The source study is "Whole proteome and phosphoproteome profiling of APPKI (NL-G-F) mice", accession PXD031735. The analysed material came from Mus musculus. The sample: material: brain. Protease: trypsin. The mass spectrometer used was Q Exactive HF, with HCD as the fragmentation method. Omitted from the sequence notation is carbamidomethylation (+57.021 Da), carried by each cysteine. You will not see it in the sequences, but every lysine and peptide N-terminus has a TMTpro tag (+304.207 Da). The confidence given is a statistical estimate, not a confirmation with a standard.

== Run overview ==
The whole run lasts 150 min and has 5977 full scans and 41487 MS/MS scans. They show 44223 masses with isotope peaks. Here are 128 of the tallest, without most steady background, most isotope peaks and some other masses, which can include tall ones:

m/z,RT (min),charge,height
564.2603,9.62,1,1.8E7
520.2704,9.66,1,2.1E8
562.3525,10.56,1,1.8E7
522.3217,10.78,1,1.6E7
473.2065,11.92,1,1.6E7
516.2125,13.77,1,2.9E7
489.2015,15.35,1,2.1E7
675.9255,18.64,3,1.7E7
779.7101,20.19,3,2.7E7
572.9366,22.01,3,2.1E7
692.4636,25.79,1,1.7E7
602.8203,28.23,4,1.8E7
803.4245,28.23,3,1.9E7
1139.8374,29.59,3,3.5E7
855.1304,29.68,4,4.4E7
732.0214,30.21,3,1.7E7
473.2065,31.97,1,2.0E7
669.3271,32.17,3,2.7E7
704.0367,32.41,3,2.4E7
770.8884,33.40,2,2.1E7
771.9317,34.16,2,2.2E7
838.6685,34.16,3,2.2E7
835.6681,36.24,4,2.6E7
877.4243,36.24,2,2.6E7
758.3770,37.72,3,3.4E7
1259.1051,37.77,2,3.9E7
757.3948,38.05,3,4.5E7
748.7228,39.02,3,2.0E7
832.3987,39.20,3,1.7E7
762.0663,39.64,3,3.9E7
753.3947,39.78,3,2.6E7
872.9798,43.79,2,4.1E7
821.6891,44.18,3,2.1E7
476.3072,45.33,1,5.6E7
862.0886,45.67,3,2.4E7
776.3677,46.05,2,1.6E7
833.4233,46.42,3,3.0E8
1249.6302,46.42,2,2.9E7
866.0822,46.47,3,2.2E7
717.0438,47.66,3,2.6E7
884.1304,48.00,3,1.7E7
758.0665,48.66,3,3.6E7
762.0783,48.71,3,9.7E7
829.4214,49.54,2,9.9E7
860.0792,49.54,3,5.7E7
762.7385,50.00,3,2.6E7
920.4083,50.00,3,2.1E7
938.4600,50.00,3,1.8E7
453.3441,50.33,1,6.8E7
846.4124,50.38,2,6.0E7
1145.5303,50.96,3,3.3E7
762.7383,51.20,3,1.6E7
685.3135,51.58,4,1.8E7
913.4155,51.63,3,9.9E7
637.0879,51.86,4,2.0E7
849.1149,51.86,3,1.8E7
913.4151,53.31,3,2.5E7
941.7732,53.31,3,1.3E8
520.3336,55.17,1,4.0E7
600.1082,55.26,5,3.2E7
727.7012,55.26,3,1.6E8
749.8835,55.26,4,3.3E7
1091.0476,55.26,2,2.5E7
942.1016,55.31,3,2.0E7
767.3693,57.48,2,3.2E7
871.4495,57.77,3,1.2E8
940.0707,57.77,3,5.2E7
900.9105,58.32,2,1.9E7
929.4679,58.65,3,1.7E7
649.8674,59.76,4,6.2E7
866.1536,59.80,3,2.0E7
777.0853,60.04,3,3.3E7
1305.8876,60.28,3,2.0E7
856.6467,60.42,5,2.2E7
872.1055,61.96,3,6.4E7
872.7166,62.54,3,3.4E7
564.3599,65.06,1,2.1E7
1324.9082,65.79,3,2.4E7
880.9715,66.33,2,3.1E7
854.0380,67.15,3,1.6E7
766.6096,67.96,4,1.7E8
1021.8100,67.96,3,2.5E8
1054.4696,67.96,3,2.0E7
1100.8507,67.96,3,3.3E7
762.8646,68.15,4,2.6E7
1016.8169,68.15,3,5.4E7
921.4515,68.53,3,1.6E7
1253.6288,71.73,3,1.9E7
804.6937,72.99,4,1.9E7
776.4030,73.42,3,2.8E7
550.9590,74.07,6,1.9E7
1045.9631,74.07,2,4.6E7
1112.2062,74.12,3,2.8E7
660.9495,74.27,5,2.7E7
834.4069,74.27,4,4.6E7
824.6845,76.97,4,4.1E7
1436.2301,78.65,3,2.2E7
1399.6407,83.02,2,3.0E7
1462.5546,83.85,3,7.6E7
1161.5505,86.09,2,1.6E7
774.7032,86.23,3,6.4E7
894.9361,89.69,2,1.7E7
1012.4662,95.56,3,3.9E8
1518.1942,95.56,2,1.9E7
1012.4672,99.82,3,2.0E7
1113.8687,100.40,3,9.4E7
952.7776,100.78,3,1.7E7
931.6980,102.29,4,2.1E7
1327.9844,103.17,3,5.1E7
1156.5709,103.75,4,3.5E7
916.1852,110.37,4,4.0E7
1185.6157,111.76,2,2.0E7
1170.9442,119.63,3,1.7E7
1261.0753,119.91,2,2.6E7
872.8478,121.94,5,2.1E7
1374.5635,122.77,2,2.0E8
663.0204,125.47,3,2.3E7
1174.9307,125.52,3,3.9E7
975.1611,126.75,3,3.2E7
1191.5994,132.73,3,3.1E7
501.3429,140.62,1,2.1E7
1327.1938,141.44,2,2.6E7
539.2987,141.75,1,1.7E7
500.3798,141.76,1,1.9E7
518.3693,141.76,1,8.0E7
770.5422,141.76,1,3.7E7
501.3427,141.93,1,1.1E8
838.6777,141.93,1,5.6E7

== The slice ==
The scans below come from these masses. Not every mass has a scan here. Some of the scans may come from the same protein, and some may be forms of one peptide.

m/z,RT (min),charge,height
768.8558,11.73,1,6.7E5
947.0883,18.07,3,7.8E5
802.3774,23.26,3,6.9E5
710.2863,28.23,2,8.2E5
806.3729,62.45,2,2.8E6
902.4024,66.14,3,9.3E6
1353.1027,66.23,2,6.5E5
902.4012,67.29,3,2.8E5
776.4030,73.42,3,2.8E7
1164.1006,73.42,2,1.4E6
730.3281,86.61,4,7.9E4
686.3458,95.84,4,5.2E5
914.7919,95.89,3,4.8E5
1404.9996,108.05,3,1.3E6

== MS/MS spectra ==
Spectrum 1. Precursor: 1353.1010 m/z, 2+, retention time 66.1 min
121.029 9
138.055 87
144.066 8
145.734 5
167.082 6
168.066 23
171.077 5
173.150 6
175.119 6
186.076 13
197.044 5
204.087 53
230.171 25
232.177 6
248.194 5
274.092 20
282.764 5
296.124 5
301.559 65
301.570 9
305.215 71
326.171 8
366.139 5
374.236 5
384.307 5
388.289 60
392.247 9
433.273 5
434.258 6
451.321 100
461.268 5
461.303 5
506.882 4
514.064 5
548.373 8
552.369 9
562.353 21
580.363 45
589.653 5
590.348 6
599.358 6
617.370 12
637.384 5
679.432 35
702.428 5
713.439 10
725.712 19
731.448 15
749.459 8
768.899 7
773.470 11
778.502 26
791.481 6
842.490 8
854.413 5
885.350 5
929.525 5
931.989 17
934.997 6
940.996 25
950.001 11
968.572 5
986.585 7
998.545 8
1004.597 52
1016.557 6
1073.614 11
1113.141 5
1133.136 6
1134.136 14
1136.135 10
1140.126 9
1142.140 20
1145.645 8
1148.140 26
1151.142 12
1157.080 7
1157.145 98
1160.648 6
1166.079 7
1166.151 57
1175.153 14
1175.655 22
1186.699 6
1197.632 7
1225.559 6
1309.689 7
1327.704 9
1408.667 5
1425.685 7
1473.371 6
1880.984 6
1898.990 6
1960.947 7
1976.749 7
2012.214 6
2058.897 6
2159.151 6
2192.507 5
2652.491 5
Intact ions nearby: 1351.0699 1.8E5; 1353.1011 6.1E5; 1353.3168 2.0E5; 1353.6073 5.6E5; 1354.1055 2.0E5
Likeliest peptide: SS[+79.9663]RRS[+79.9663]SS[+79.9663]ELS[+79.9663]PEVVEK
Conf.: outside chance
Other candidates: SS[+79.9663]RRS[+79.9663]S[+79.9663]SELS[+79.9663]PEVVEK - outside chance; SSRRS[+79.9663]S[+79.9663]S[+79.9663]ELS[+79.9663]PEVVEK - outside chance; SS[+79.9663]RRSS[+79.9663]S[+79.9663]ELS[+79.9663]PEVVEK - outside chance
The peaks do not settle the modification site.
Peak annotations for the first candidate: 305.215 cleaved tag, 326.171 internal PEV, 392.247 b1, 451.321 y1, 461.268 b2-H3PO4, 562.353 y2-H2O, 580.363 y2, 617.370 b3-H3PO4, 679.432 y3, 773.470 b4-H3PO4, 778.502 y4, 986.585 y6-H2O, 1004.597 y6, 1073.614 y7-H3PO4, 1186.699 y8-H3PO4

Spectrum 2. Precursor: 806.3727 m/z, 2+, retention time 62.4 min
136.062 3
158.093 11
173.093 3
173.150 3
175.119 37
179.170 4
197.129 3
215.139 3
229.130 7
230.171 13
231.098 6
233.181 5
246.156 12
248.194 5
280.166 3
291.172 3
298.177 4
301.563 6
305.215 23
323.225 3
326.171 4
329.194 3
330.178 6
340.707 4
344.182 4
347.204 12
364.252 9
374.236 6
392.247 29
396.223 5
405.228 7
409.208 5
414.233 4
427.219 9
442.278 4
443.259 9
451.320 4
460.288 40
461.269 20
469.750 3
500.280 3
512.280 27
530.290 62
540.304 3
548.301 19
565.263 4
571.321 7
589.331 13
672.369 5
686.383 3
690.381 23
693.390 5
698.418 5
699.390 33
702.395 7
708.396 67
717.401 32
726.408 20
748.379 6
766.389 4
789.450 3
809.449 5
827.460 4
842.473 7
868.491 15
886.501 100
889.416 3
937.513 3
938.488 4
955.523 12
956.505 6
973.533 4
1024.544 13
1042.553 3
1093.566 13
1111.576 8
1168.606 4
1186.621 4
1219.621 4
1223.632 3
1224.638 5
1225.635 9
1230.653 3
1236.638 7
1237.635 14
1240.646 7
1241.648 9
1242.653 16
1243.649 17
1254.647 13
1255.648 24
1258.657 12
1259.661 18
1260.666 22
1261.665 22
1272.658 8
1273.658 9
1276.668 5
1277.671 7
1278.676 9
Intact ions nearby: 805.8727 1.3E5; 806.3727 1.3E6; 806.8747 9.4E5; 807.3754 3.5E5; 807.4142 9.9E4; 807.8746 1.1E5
Likeliest peptide: SS[+79.9663]S[+79.9663]PVTELTAR
Conf.: probable
Other candidates: S[+79.9663]SS[+79.9663]PVTELTAR - outside chance
The peaks do not settle the modification site.
Peak annotations for the first candidate: 158.093 y1-NH3, 175.119 y1, 229.130 y2-NH3, 246.156 y2, 280.166 internal PVT-H2O, 298.177 internal PVT, 305.215 cleaved tag, 326.171 internal TEL-H2O, 329.194 y3-H2O, 330.178 y3-NH3, 344.182 internal TEL, 347.204 y3, 364.252 a1, 392.247 b1, 427.219 internal PVTE, 442.278 y4-H2O, 443.259 y4-NH3, 460.288 y4, 461.269 b2-H3PO4, 540.304 internal PVTEL, 571.321 y5-H2O, 589.331 y5, 672.369 y6-H2O, 690.381 y6, 789.450 y7, 868.491 y8-H2O, 886.501 y8, 955.523 y9-H3PO4

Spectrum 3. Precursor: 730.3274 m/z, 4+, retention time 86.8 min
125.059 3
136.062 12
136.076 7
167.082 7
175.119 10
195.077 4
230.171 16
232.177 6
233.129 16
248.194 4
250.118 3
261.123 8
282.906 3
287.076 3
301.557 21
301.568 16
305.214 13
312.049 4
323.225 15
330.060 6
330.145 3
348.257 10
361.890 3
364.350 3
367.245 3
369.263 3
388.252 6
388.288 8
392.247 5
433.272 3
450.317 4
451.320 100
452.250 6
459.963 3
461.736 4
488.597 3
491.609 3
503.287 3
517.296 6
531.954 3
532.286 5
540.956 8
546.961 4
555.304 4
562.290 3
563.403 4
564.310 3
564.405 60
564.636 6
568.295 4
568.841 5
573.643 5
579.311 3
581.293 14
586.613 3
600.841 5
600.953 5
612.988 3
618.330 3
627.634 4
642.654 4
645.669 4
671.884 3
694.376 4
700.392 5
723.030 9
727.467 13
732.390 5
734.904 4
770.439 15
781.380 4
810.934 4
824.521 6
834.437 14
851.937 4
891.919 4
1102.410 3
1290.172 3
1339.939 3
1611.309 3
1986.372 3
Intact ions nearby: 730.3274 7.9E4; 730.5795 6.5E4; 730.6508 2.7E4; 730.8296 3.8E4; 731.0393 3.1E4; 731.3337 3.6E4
Likeliest peptide: M[+15.9949]ELGT[+79.9663]PLRHS[+79.9663]GS[+79.9663]TS[+79.9663]PYLK
Conf.: uncertain
Other candidates: M[+15.9949]ELGT[+79.9663]PLRHS[+79.9663]GST[+79.9663]S[+79.9663]PYLK - outside chance; M[+15.9949]ELGT[+79.9663]PLRHS[+79.9663]GS[+79.9663]T[+79.9663]SPYLK - outside chance
The peaks do not settle the modification site.
Peak annotations for the first candidate: 136.076 imm Y, 305.214 cleaved tag, 367.245 internal PLR, 451.320 y1, 452.250 b1, 517.296 b2-CH4SO, 564.405 y2, 581.293 b2, 600.841 b8-H3PO4++, 694.376 b3, 727.467 y3, 781.380 b11-H3PO4++, 824.521 y4, 834.437 b5-H3PO4

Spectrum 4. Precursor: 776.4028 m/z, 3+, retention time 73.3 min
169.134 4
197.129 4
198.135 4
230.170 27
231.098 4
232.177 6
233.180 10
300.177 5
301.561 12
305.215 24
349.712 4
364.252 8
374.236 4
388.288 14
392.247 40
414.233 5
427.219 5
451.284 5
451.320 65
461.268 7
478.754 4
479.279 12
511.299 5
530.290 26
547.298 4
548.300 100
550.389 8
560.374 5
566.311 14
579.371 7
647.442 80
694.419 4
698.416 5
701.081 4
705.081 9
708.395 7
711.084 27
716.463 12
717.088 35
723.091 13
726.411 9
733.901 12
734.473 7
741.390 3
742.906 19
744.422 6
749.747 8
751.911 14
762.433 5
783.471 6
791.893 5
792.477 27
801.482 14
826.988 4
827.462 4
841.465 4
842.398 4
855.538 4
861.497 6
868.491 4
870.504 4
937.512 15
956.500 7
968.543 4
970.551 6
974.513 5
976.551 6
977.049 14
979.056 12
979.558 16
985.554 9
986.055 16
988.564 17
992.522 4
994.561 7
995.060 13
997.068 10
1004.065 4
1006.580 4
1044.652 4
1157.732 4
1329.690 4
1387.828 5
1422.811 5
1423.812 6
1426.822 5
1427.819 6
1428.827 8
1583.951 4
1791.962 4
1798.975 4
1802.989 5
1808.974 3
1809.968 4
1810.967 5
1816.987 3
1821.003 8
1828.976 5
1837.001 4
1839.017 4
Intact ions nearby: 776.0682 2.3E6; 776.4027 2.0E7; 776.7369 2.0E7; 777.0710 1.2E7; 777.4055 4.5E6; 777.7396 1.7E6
Likeliest peptide: SSS[+79.9663]PVTELTARS[+79.9663]PVK
Conf.: probable
Other candidates: SSS[+79.9663]PVTELT[+79.9663]ARSPVK - outside chance
The peaks do not settle the modification site.
Peak annotations for the first candidate: 305.215 cleaved tag, 364.252 a1, 392.247 b1, 427.219 internal PVTE, 451.284 a2, 451.320 y1, 461.268 b2-H2O, 479.279 b2, 548.300 b3-H3PO4, 550.389 y2, 579.371 y8-H3PO4++, 647.442 y3, 694.419 y10-H3PO4++, 708.395 b11-H3PO4++, 716.463 y4-H3PO4, 744.422 b5-H3PO4, 791.893 b12-H3PO4++, 792.477 y12-H3PO4++, 841.465 y12++, 842.398 b5, 974.513 b7-H3PO4, 1044.652 y7-H3PO4, 1157.732 y8-H3PO4, 1387.828 y10-H3PO4, 1583.951 y12-H3PO4

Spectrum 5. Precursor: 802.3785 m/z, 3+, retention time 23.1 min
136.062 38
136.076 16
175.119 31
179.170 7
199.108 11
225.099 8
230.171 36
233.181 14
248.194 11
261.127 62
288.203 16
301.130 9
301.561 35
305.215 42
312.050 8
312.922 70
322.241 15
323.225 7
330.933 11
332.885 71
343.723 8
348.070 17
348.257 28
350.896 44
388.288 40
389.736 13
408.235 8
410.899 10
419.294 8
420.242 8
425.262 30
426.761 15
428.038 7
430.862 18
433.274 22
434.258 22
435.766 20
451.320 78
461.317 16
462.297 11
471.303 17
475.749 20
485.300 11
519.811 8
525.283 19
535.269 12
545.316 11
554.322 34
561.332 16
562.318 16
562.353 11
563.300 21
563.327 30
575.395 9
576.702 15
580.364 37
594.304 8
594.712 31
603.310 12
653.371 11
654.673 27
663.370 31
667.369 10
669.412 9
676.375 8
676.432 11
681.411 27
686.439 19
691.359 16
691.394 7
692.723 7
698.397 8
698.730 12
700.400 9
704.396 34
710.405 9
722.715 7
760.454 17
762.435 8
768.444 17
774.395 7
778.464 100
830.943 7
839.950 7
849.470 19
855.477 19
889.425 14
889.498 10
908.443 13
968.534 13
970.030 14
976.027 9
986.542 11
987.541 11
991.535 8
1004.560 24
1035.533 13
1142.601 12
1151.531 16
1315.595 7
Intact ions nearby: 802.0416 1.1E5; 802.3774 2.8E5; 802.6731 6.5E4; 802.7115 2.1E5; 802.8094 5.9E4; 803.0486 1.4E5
Likeliest peptide: RRS[+79.9663]PS[+79.9663]VSS[+79.9663]PEPTEK
Conf.: uncertain
Other candidates: RRS[+79.9663]PSVS[+79.9663]S[+79.9663]PEPTEK - outside chance; RRS[+79.9663]PS[+79.9663]VS[+79.9663]SPEPTEK - outside chance
The peaks do not settle the modification site.
Peak annotations for the first candidate: 305.215 cleaved tag, 343.723 b3-H3PO4++, 389.736 y4++, 451.320 y1, 461.317 b1, 475.749 b5-H3PO4++, 525.283 b6-H3PO4++, 562.353 y2-H2O, 580.364 y2, 681.411 y3, 686.439 b3-H3PO4, 760.454 y4-H2O, 778.464 y4, 889.498 y5-H2O, 986.542 y6-H2O, 987.541 y6-NH3, 1004.560 y6

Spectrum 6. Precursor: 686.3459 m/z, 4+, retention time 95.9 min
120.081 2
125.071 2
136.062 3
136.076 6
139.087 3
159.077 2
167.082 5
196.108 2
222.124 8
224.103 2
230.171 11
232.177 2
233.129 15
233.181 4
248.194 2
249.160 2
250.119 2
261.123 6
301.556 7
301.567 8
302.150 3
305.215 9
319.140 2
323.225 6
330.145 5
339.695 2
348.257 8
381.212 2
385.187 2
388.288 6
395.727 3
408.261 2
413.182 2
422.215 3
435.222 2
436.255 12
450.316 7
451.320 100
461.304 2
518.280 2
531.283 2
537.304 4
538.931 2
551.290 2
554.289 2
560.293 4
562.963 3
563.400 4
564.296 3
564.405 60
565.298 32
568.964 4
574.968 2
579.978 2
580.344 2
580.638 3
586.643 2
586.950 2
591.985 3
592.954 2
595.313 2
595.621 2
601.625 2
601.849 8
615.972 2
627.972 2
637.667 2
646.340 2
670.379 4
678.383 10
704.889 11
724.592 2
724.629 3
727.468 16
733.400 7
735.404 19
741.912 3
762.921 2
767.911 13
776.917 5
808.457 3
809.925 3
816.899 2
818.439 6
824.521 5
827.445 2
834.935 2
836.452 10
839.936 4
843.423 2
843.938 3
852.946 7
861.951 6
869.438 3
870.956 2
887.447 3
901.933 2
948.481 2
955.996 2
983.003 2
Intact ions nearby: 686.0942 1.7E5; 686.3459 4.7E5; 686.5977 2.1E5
Likeliest peptide: MELGTPLRHS[+79.9663]GSTS[+79.9663]PYLK
Conf.: probable
Other candidates: MELGTPLRHS[+79.9663]GST[+79.9663]SPYLK - outside chance; MELGTPLRHS[+79.9663]GS[+79.9663]TSPYLK - outside chance
The peaks do not settle the modification site.
Peak annotations for the first candidate: 136.076 imm Y, 159.077 internal GT, 233.129 internal PY-CO, 261.123 internal PY, 305.215 cleaved tag, 408.261 a1, 436.255 b1, 451.320 y1, 537.304 a2, 564.405 y2, 565.298 b2, 601.849 b8++, 670.379 b9++, 678.383 b3, 704.889 b10-H3PO4++, 727.468 y3, 733.400 b11-H3PO4++, 735.404 b4, 776.917 b12-H3PO4++, 808.457 a5, 816.899 b12-H2O++, 818.439 b5-H2O, 824.521 y4, 827.445 b13-H3PO4++, 836.452 b5

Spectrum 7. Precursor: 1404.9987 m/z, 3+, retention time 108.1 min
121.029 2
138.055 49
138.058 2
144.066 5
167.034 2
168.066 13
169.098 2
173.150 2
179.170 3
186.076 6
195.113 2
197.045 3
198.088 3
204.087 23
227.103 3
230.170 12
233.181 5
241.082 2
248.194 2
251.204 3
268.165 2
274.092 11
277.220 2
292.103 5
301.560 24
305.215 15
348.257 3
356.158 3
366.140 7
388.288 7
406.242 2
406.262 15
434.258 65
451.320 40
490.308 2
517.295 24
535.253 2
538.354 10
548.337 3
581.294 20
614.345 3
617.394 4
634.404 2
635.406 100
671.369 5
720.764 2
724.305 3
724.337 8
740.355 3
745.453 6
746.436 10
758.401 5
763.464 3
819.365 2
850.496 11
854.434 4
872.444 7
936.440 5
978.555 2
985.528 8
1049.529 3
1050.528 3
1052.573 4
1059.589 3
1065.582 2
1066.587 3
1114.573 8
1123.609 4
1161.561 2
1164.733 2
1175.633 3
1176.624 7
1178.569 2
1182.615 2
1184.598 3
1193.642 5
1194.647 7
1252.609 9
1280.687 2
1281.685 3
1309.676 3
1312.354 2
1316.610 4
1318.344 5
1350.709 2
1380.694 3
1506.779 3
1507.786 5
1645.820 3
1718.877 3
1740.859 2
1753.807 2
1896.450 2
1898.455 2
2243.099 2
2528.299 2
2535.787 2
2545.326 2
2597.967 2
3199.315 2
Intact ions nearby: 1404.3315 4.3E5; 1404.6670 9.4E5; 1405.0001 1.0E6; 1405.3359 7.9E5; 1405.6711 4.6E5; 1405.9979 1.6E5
Likeliest peptide: EM[+15.9949]PGSNIESS[+79.9663]PEVEERPAVLS[+79.9663]ALDQSQSQPSK via the M+2 peak
Conf.: uncertain
Other candidates: EM[+15.9949]PGSNIES[+79.9663]S[+79.9663]PEVEERPAVLSALDQSQSQPSK via the M+2 peak - outside chance; EM[+15.9949]PGSNIES[+79.9663]SPEVEERPAVLS[+79.9663]ALDQSQSQPSK via the M+2 peak - outside chance
The peaks do not settle the modification site.
Peak annotations for the first candidate: 169.098 internal PA, 227.103 internal PE, 268.165 internal PAV, 305.215 cleaved tag, 356.158 internal PGSN, 406.262 a1, 434.258 b1, 451.320 y1, 517.295 b2-CH4SO, 538.354 y2, 581.294 b2, 614.345 b3-CH4SO, 617.394 y3-H2O, 635.406 y3, 671.369 b4-CH4SO, 740.355 internal PEVEER, 745.453 y4-H2O, 746.436 y4-NH3, 758.401 b5-CH4SO, 763.464 y4, 850.496 y5, 872.444 b6-CH4SO, 936.440 b6, 978.555 y6, 985.528 b7-CH4SO, 1049.529 b7, 1050.528 b7 M+1, 1065.582 y7, 1066.587 y7 M+1, 1114.573 b8-CH4SO, 1175.633 y8-H2O, 1176.624 y8-NH3, 1178.569 b8, 1193.642 y8, 1194.647 y8 M+1

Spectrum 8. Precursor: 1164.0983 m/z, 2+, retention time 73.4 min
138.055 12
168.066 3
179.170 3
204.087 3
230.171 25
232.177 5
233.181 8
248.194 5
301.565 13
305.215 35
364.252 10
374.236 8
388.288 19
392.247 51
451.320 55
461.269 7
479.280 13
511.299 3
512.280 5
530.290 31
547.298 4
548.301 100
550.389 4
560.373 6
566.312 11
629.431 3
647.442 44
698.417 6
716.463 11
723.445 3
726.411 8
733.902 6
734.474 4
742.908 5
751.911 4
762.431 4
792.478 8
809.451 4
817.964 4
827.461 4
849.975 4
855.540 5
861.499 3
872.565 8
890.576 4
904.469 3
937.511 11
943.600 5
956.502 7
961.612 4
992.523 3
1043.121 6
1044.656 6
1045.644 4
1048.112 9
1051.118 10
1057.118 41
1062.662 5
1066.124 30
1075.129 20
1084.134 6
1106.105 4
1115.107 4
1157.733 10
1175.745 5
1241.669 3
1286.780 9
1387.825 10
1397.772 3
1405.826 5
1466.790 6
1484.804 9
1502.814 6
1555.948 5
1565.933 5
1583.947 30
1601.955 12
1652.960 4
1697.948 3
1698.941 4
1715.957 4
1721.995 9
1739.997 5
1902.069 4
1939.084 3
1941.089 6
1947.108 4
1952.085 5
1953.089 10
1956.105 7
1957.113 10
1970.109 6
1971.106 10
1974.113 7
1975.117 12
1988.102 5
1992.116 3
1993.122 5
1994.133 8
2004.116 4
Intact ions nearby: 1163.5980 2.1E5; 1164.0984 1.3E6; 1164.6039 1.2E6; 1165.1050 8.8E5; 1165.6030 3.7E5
Same neutral mass as scan 4, in a different charge state and at about the same time. A modification may sit on another residue here, which would move the fragments between the two sites. Recurring here: that scan's b1, b2, y1, y2 and y3.
Likeliest peptide: SSS[+79.9663]PVT[+79.9663]ELTARSPVK
Conf.: probable
Peak annotations: 305.215 cleaved tag, 364.252 a1, 392.247 b1, 451.320 y1, 461.269 b2-H2O, 479.280 b2, 548.301 b3-H3PO4, 550.389 y2, 629.431 y3-H2O, 647.442 y3, 716.463 y4-H2O, 734.474 y4, 792.478 y12-H3PO4++, 872.565 y5-H2O, 890.576 y5, 943.600 y6-H2O, 961.612 y6, 1044.656 y7-H2O, 1062.662 y7, 1115.107 parent-H3PO4++, 1157.733 y8-H2O, 1175.745 y8, 1286.780 y9-H2O, 1387.825 y10-H3PO4, 1583.947 y12-H3PO4

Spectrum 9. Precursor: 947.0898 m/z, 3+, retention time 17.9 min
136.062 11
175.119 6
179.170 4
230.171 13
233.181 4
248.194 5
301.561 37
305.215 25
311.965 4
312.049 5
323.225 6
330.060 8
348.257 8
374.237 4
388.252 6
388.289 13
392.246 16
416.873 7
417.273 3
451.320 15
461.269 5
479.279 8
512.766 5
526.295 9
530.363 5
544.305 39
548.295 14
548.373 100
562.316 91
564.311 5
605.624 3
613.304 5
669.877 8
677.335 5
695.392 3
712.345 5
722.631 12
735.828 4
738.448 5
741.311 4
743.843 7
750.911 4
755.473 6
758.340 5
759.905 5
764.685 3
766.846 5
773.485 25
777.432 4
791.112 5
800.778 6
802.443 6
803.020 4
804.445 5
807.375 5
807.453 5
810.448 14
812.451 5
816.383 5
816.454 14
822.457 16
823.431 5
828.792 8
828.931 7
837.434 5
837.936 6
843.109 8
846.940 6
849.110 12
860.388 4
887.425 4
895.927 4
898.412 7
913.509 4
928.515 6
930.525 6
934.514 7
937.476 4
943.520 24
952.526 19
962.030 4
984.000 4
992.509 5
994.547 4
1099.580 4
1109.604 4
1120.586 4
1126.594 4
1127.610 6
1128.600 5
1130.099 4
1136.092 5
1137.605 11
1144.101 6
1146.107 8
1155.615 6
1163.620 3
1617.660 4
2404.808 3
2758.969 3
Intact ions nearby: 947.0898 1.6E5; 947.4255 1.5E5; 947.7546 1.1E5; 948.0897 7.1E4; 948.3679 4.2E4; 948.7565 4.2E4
Likeliest peptide: SSTPPRQS[+79.9663]PSRS[+79.9663]S[+79.9663]S[+79.9663]PQPK
Conf.: outside chance
Other candidates: SSTPPRQS[+79.9663]PS[+79.9663]RSS[+79.9663]S[+79.9663]PQPK - outside chance; SSTPPRQS[+79.9663]PS[+79.9663]RS[+79.9663]SS[+79.9663]PQPK - outside chance
The peaks do not settle the modification site.
Peak annotations for the first candidate: 305.215 cleaved tag, 392.246 b1, 451.320 y1, 461.269 b2-H2O, 479.279 b2, 530.363 y2-H2O, 548.373 y2, 562.316 b3-H2O, 564.311 b8-H3PO4++, 613.304 b8++, 755.473 y4-H2O, 773.485 y4, 913.509 b6-NH3, 930.525 b6, 1127.610 b8-H3PO4

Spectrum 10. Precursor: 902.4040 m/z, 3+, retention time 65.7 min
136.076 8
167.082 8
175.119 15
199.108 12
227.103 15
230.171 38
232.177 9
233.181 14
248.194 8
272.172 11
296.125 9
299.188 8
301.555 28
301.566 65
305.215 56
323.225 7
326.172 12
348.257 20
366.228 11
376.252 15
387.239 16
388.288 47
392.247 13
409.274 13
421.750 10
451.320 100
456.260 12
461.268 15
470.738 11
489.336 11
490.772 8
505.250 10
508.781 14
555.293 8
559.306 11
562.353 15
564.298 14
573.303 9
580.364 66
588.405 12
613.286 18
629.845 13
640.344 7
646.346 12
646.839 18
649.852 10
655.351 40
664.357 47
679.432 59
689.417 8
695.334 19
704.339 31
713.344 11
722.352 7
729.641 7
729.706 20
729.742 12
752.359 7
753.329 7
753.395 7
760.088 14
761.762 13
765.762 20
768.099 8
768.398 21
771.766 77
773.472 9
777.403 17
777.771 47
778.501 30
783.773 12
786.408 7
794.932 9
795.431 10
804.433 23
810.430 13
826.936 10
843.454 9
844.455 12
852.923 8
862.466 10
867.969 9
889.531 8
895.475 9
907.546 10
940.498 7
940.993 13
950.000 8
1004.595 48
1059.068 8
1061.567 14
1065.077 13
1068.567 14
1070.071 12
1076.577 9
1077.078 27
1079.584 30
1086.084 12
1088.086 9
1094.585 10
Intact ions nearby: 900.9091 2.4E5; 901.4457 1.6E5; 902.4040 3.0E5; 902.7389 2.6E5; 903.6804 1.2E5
Likeliest peptide: SS[+79.9663]RRS[+79.9663]SS[+79.9663]ELS[+79.9663]PEVVEK
Conf.: outside chance
Other candidates: SS[+79.9663]RRS[+79.9663]S[+79.9663]SELS[+79.9663]PEVVEK - outside chance; SS[+79.9663]RRS[+79.9663]S[+79.9663]S[+79.9663]ELSPEVVEK - outside chance
The peaks do not settle the modification site.
Peak annotations for the first candidate: 305.215 cleaved tag, 326.172 internal PEV, 387.239 b4-H3PO4++, 392.247 b1, 451.320 y1, 461.268 b2-H3PO4, 470.738 b5-H3PO4++, 562.353 y2-H2O, 580.364 y2, 679.432 y3, 773.472 b4-H3PO4, 778.501 y4, 889.531 y5-H2O, 907.546 y5, 1004.595 y6

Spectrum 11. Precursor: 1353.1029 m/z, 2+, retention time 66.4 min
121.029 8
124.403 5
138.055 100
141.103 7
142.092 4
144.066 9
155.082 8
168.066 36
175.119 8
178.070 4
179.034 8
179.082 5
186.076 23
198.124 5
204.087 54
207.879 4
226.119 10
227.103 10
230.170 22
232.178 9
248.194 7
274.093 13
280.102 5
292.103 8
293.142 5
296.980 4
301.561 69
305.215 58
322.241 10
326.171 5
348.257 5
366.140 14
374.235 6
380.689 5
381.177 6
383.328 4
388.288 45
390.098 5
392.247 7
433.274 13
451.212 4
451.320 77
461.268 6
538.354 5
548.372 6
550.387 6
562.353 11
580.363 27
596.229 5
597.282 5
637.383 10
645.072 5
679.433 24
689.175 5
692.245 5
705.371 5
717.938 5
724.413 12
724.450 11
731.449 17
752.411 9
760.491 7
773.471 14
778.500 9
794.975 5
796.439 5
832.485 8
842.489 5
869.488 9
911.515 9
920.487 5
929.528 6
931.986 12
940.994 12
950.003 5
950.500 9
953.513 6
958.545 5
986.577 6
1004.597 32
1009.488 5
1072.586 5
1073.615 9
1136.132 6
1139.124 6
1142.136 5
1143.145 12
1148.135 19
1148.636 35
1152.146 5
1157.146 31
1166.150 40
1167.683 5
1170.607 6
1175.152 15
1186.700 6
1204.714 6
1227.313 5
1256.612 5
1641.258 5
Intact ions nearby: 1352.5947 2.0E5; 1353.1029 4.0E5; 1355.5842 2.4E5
Likeliest peptide: SS[+79.9663]RRS[+79.9663]SS[+79.9663]ELS[+79.9663]PEVVEK
Conf.: outside chance
Other candidates: SS[+79.9663]RRSS[+79.9663]S[+79.9663]ELS[+79.9663]PEVVEK - outside chance; SS[+79.9663]RRS[+79.9663]S[+79.9663]SELS[+79.9663]PEVVEK - outside chance; SS[+79.9663]RRS[+79.9663]S[+79.9663]S[+79.9663]ELSPEVVEK - outside chance
The peaks do not settle the modification site.
Peak annotations for the first candidate: 305.215 cleaved tag, 392.247 b1, 451.320 y1, 461.268 b2-H3PO4, 562.353 y2-H2O, 580.363 y2, 679.433 y3, 760.491 y4-H2O, 773.471 b4-H3PO4, 778.500 y4, 986.577 y6-H2O, 1004.597 y6, 1073.615 y7-H3PO4, 1186.700 y8-H3PO4

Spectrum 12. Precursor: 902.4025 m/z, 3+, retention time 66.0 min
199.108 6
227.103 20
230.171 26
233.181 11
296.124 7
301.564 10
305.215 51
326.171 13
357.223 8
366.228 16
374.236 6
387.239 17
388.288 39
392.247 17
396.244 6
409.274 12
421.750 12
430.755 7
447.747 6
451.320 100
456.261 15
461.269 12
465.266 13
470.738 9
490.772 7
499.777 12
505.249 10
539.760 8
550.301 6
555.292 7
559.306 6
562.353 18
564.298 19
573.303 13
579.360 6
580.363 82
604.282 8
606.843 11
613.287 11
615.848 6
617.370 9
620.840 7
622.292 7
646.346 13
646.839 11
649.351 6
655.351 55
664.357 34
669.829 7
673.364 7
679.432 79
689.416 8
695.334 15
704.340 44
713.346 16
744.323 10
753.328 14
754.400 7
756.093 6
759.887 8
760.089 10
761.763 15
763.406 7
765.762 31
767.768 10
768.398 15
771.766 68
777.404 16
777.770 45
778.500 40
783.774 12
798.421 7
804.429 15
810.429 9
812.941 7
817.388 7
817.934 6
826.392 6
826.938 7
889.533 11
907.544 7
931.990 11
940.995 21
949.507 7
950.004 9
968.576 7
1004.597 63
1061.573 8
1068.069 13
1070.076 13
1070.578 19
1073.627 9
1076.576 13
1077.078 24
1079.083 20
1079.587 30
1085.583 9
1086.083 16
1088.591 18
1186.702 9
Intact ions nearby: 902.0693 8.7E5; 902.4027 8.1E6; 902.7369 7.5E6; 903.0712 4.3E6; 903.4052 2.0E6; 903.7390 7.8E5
Likeliest peptide: SS[+79.9663]RRS[+79.9663]SS[+79.9663]ELS[+79.9663]PEVVEK
Conf.: outside chance
Other candidates: SS[+79.9663]RRSS[+79.9663]S[+79.9663]ELS[+79.9663]PEVVEK - outside chance; SS[+79.9663]RRS[+79.9663]S[+79.9663]SELS[+79.9663]PEVVEK - outside chance; SSRRS[+79.9663]S[+79.9663]S[+79.9663]ELS[+79.9663]PEVVEK - outside chance
The peaks do not settle the modification site.
Peak annotations for the first candidate: 305.215 cleaved tag, 326.171 internal PEV, 387.239 b4-H3PO4++, 392.247 b1, 451.320 y1, 461.269 b2-H3PO4, 470.738 b5-H3PO4++, 562.353 y2-H2O, 580.363 y2, 617.370 b3-H3PO4, 679.432 y3, 778.500 y4, 889.533 y5-H2O, 907.544 y5, 1004.597 y6, 1073.627 y7-H3PO4, 1186.702 y8-H3PO4

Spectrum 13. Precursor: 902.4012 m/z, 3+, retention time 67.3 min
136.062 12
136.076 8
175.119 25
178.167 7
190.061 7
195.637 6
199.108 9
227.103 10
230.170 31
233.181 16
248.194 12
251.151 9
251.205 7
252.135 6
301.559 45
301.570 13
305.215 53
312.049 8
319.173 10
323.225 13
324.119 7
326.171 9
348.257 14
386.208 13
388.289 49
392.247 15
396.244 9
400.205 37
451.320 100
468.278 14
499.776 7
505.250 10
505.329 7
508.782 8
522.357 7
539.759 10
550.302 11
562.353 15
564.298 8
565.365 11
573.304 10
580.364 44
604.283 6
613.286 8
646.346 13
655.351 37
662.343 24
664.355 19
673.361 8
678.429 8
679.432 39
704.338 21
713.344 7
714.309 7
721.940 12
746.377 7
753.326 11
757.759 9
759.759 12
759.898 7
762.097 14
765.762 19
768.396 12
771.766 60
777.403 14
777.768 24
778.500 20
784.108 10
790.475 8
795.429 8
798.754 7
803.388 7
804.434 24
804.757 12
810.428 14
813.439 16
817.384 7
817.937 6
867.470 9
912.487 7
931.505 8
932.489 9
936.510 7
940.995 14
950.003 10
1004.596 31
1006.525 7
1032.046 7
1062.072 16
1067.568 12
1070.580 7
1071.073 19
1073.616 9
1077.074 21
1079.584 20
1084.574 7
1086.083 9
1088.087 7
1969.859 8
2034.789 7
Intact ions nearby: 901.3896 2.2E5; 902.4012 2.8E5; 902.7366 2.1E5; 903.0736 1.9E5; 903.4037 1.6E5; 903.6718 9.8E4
Likeliest peptide: SSRRS[+79.9663]S[+79.9663]S[+79.9663]ELS[+79.9663]PEVVEK
Conf.: favoured
Other candidates: SS[+79.9663]RRSS[+79.9663]S[+79.9663]ELS[+79.9663]PEVVEK - outside chance
The peaks do not settle the modification site.
Peak annotations for the first candidate: 305.215 cleaved tag, 392.247 b1, 396.244 b4++, 451.320 y1, 562.353 y2-H2O, 580.364 y2, 679.432 y3, 778.500 y4, 1004.596 y6, 1073.616 y7-H3PO4

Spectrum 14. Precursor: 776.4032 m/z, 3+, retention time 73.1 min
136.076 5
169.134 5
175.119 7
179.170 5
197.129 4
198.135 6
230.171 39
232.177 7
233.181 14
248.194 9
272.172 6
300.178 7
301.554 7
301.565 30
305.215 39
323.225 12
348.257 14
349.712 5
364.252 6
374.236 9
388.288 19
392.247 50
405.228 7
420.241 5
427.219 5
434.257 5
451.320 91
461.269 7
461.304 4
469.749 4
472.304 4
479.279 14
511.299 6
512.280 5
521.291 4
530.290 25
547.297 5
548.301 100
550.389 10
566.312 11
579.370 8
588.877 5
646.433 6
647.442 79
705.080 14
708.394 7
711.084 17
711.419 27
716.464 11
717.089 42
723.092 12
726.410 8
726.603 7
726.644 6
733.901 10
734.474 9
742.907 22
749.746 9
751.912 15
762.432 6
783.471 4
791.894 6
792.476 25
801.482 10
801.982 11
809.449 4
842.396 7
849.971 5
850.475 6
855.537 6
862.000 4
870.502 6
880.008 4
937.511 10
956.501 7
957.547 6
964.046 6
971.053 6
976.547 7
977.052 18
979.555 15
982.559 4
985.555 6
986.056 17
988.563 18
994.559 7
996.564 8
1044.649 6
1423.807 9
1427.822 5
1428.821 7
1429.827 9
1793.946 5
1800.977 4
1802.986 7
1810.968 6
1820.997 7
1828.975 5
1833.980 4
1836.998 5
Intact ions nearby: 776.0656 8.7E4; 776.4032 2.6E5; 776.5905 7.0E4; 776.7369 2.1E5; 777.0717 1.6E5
Same precursor as scan 4 and at about the same time. Shared peaks include that scan's b1, b2, b5, y1, y2 and y3.
Likeliest peptide: SSS[+79.9663]PVTELTARS[+79.9663]PVK
Conf.: favoured
Other candidates: SSSPVT[+79.9663]ELTARS[+79.9663]PVK - outside chance
The peaks do not settle the modification site.
Peak annotations for the first candidate: 305.215 cleaved tag, 364.252 a1, 392.247 b1, 427.219 internal PVTE, 451.320 y1, 461.269 b2-H2O, 472.304 y6-H3PO4++, 479.279 b2, 521.291 y6++, 548.301 b3-H3PO4, 550.389 y2, 579.370 y8-H3PO4++, 647.442 y3, 708.394 b11-H3PO4++, 716.464 y4-H3PO4, 791.894 b12-H3PO4++, 792.476 y12-H3PO4++, 842.396 b5, 1044.649 y7-H3PO4

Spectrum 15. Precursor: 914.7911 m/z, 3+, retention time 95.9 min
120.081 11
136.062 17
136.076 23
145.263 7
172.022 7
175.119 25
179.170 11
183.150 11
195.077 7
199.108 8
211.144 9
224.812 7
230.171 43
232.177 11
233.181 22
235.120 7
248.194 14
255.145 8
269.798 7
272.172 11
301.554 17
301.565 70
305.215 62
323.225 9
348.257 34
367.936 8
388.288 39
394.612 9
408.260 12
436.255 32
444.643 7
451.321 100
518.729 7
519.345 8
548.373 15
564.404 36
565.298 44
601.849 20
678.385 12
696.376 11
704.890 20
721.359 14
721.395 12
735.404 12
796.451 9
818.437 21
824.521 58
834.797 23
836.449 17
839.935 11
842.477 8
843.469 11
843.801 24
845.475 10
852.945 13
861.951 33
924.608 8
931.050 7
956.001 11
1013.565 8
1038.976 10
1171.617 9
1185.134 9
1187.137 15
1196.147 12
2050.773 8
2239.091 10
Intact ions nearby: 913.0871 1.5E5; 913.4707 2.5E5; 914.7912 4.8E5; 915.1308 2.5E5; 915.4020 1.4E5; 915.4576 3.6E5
Same neutral mass as scan 6, at another charge and at about the same time. Shared peaks include that scan's b2, b3, b4, b5, b8++, y1, y2 and y4.
Likeliest peptide: MELGTPLRHS[+79.9663]GSTS[+79.9663]PYLK
Conf.: favoured
Other candidates: MELGTPLRHS[+79.9663]GS[+79.9663]TSPYLK - outside chance; MELGTPLRHS[+79.9663]GST[+79.9663]SPYLK - outside chance
The peaks do not settle the modification site.
Peak annotations for the first candidate: 136.076 imm Y, 305.215 cleaved tag, 408.260 a1, 436.255 b1, 451.321 y1, 564.404 y2, 565.298 b2, 601.849 b8++, 678.385 b3, 704.890 b10-H3PO4++, 735.404 b4, 818.437 b5-H2O, 824.521 y4, 836.449 b5

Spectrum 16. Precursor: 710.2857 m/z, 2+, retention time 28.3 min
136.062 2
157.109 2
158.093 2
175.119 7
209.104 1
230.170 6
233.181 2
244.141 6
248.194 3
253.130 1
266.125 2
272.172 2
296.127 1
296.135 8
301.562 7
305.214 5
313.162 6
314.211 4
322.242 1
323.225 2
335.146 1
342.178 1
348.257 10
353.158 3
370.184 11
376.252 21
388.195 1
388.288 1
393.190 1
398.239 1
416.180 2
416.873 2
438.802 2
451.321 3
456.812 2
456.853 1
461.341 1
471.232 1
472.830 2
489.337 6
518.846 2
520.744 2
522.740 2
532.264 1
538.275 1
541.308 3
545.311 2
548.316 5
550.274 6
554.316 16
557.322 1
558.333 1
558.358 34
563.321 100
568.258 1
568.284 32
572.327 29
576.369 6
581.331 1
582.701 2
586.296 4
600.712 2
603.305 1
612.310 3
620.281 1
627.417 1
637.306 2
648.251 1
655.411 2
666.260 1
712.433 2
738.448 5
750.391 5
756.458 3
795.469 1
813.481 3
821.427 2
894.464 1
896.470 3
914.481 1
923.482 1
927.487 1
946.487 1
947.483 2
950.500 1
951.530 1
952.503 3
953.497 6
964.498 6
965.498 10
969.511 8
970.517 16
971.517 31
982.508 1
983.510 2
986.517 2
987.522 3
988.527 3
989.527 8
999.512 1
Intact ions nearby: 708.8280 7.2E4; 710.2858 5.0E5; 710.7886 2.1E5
Likeliest peptide: ALS[+79.9663]PTGS[+79.9663]S[+79.9663]R
Conf.: probable
Other candidates: ALS[+79.9663]PT[+79.9663]GSS[+79.9663]R - outside chance
The peaks do not settle the modification site.
Peak annotations for the first candidate: 157.109 y1-H2O, 158.093 y1-NH3, 175.119 y1, 244.141 y2-H3PO4, 305.214 cleaved tag, 348.257 a1, 376.252 b1, 461.341 a2, 489.337 b2, 558.358 b3-H3PO4, 655.411 b4-H3PO4, 666.260 y6-H3PO4, 756.458 b5-H3PO4, 813.481 b6-H3PO4

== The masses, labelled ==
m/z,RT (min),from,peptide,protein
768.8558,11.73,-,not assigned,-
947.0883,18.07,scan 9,SSTPPRQS[+79.9663]PSRS[+79.9663]S[+79.9663]S[+79.9663]PQPK (only a guess),"Srrm2, if the peptide is right"
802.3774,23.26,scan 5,RRS[+79.9663]PS[+79.9663]VSS[+79.9663]PEPTEK (site uncertain),Srrm2
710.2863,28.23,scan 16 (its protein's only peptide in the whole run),ALS[+79.9663]PTGS[+79.9663]S[+79.9663]R (site uncertain),Unc13a (rests on one peptide)
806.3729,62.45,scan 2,SS[+79.9663]S[+79.9663]PVTELTAR (site uncertain),Srrm2
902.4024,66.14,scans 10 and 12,SS[+79.9663]RRS[+79.9663]SS[+79.9663]ELS[+79.9663]PEVVEK (only a guess),"Srrm2, if the peptide is right"
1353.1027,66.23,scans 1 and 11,SS[+79.9663]RRS[+79.9663]SS[+79.9663]ELS[+79.9663]PEVVEK (only a guess),"Srrm2, if the peptide is right"
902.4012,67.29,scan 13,SSRRS[+79.9663]S[+79.9663]S[+79.9663]ELS[+79.9663]PEVVEK (uncertain),"Srrm2, if the peptide is right"
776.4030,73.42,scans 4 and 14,SSS[+79.9663]PVTELTARS[+79.9663]PVK (site uncertain),Srrm2
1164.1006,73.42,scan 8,SSS[+79.9663]PVT[+79.9663]ELTARSPVK,Srrm2
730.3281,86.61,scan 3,M[+15.9949]ELGT[+79.9663]PLRHS[+79.9663]GS[+79.9663]TS[+79.9663]PYLK (site uncertain),Srrm2
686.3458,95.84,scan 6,MELGTPLRHS[+79.9663]GSTS[+79.9663]PYLK (site uncertain),Srrm2
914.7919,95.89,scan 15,MELGTPLRHS[+79.9663]GSTS[+79.9663]PYLK (site uncertain),Srrm2
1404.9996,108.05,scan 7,EM[+15.9949]PGSNIESS[+79.9663]PEVEERPAVLS[+79.9663]ALDQSQSQPSK via the M+2 peak (site uncertain),Srrm2

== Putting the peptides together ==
- Scans 2, 3, 4, 5, 6, 7, 8, 14 and 15: 5 peptides of Serine/arginine repetitive matrix protein 2 (Srrm2, Q8BTI8). These scans cover residues 951-968, 1066-1080, 1221-1252 and 1681-1694 of its 2703 residues. Scans 1, 9, 10, 11, 12 and 13 may belong here too.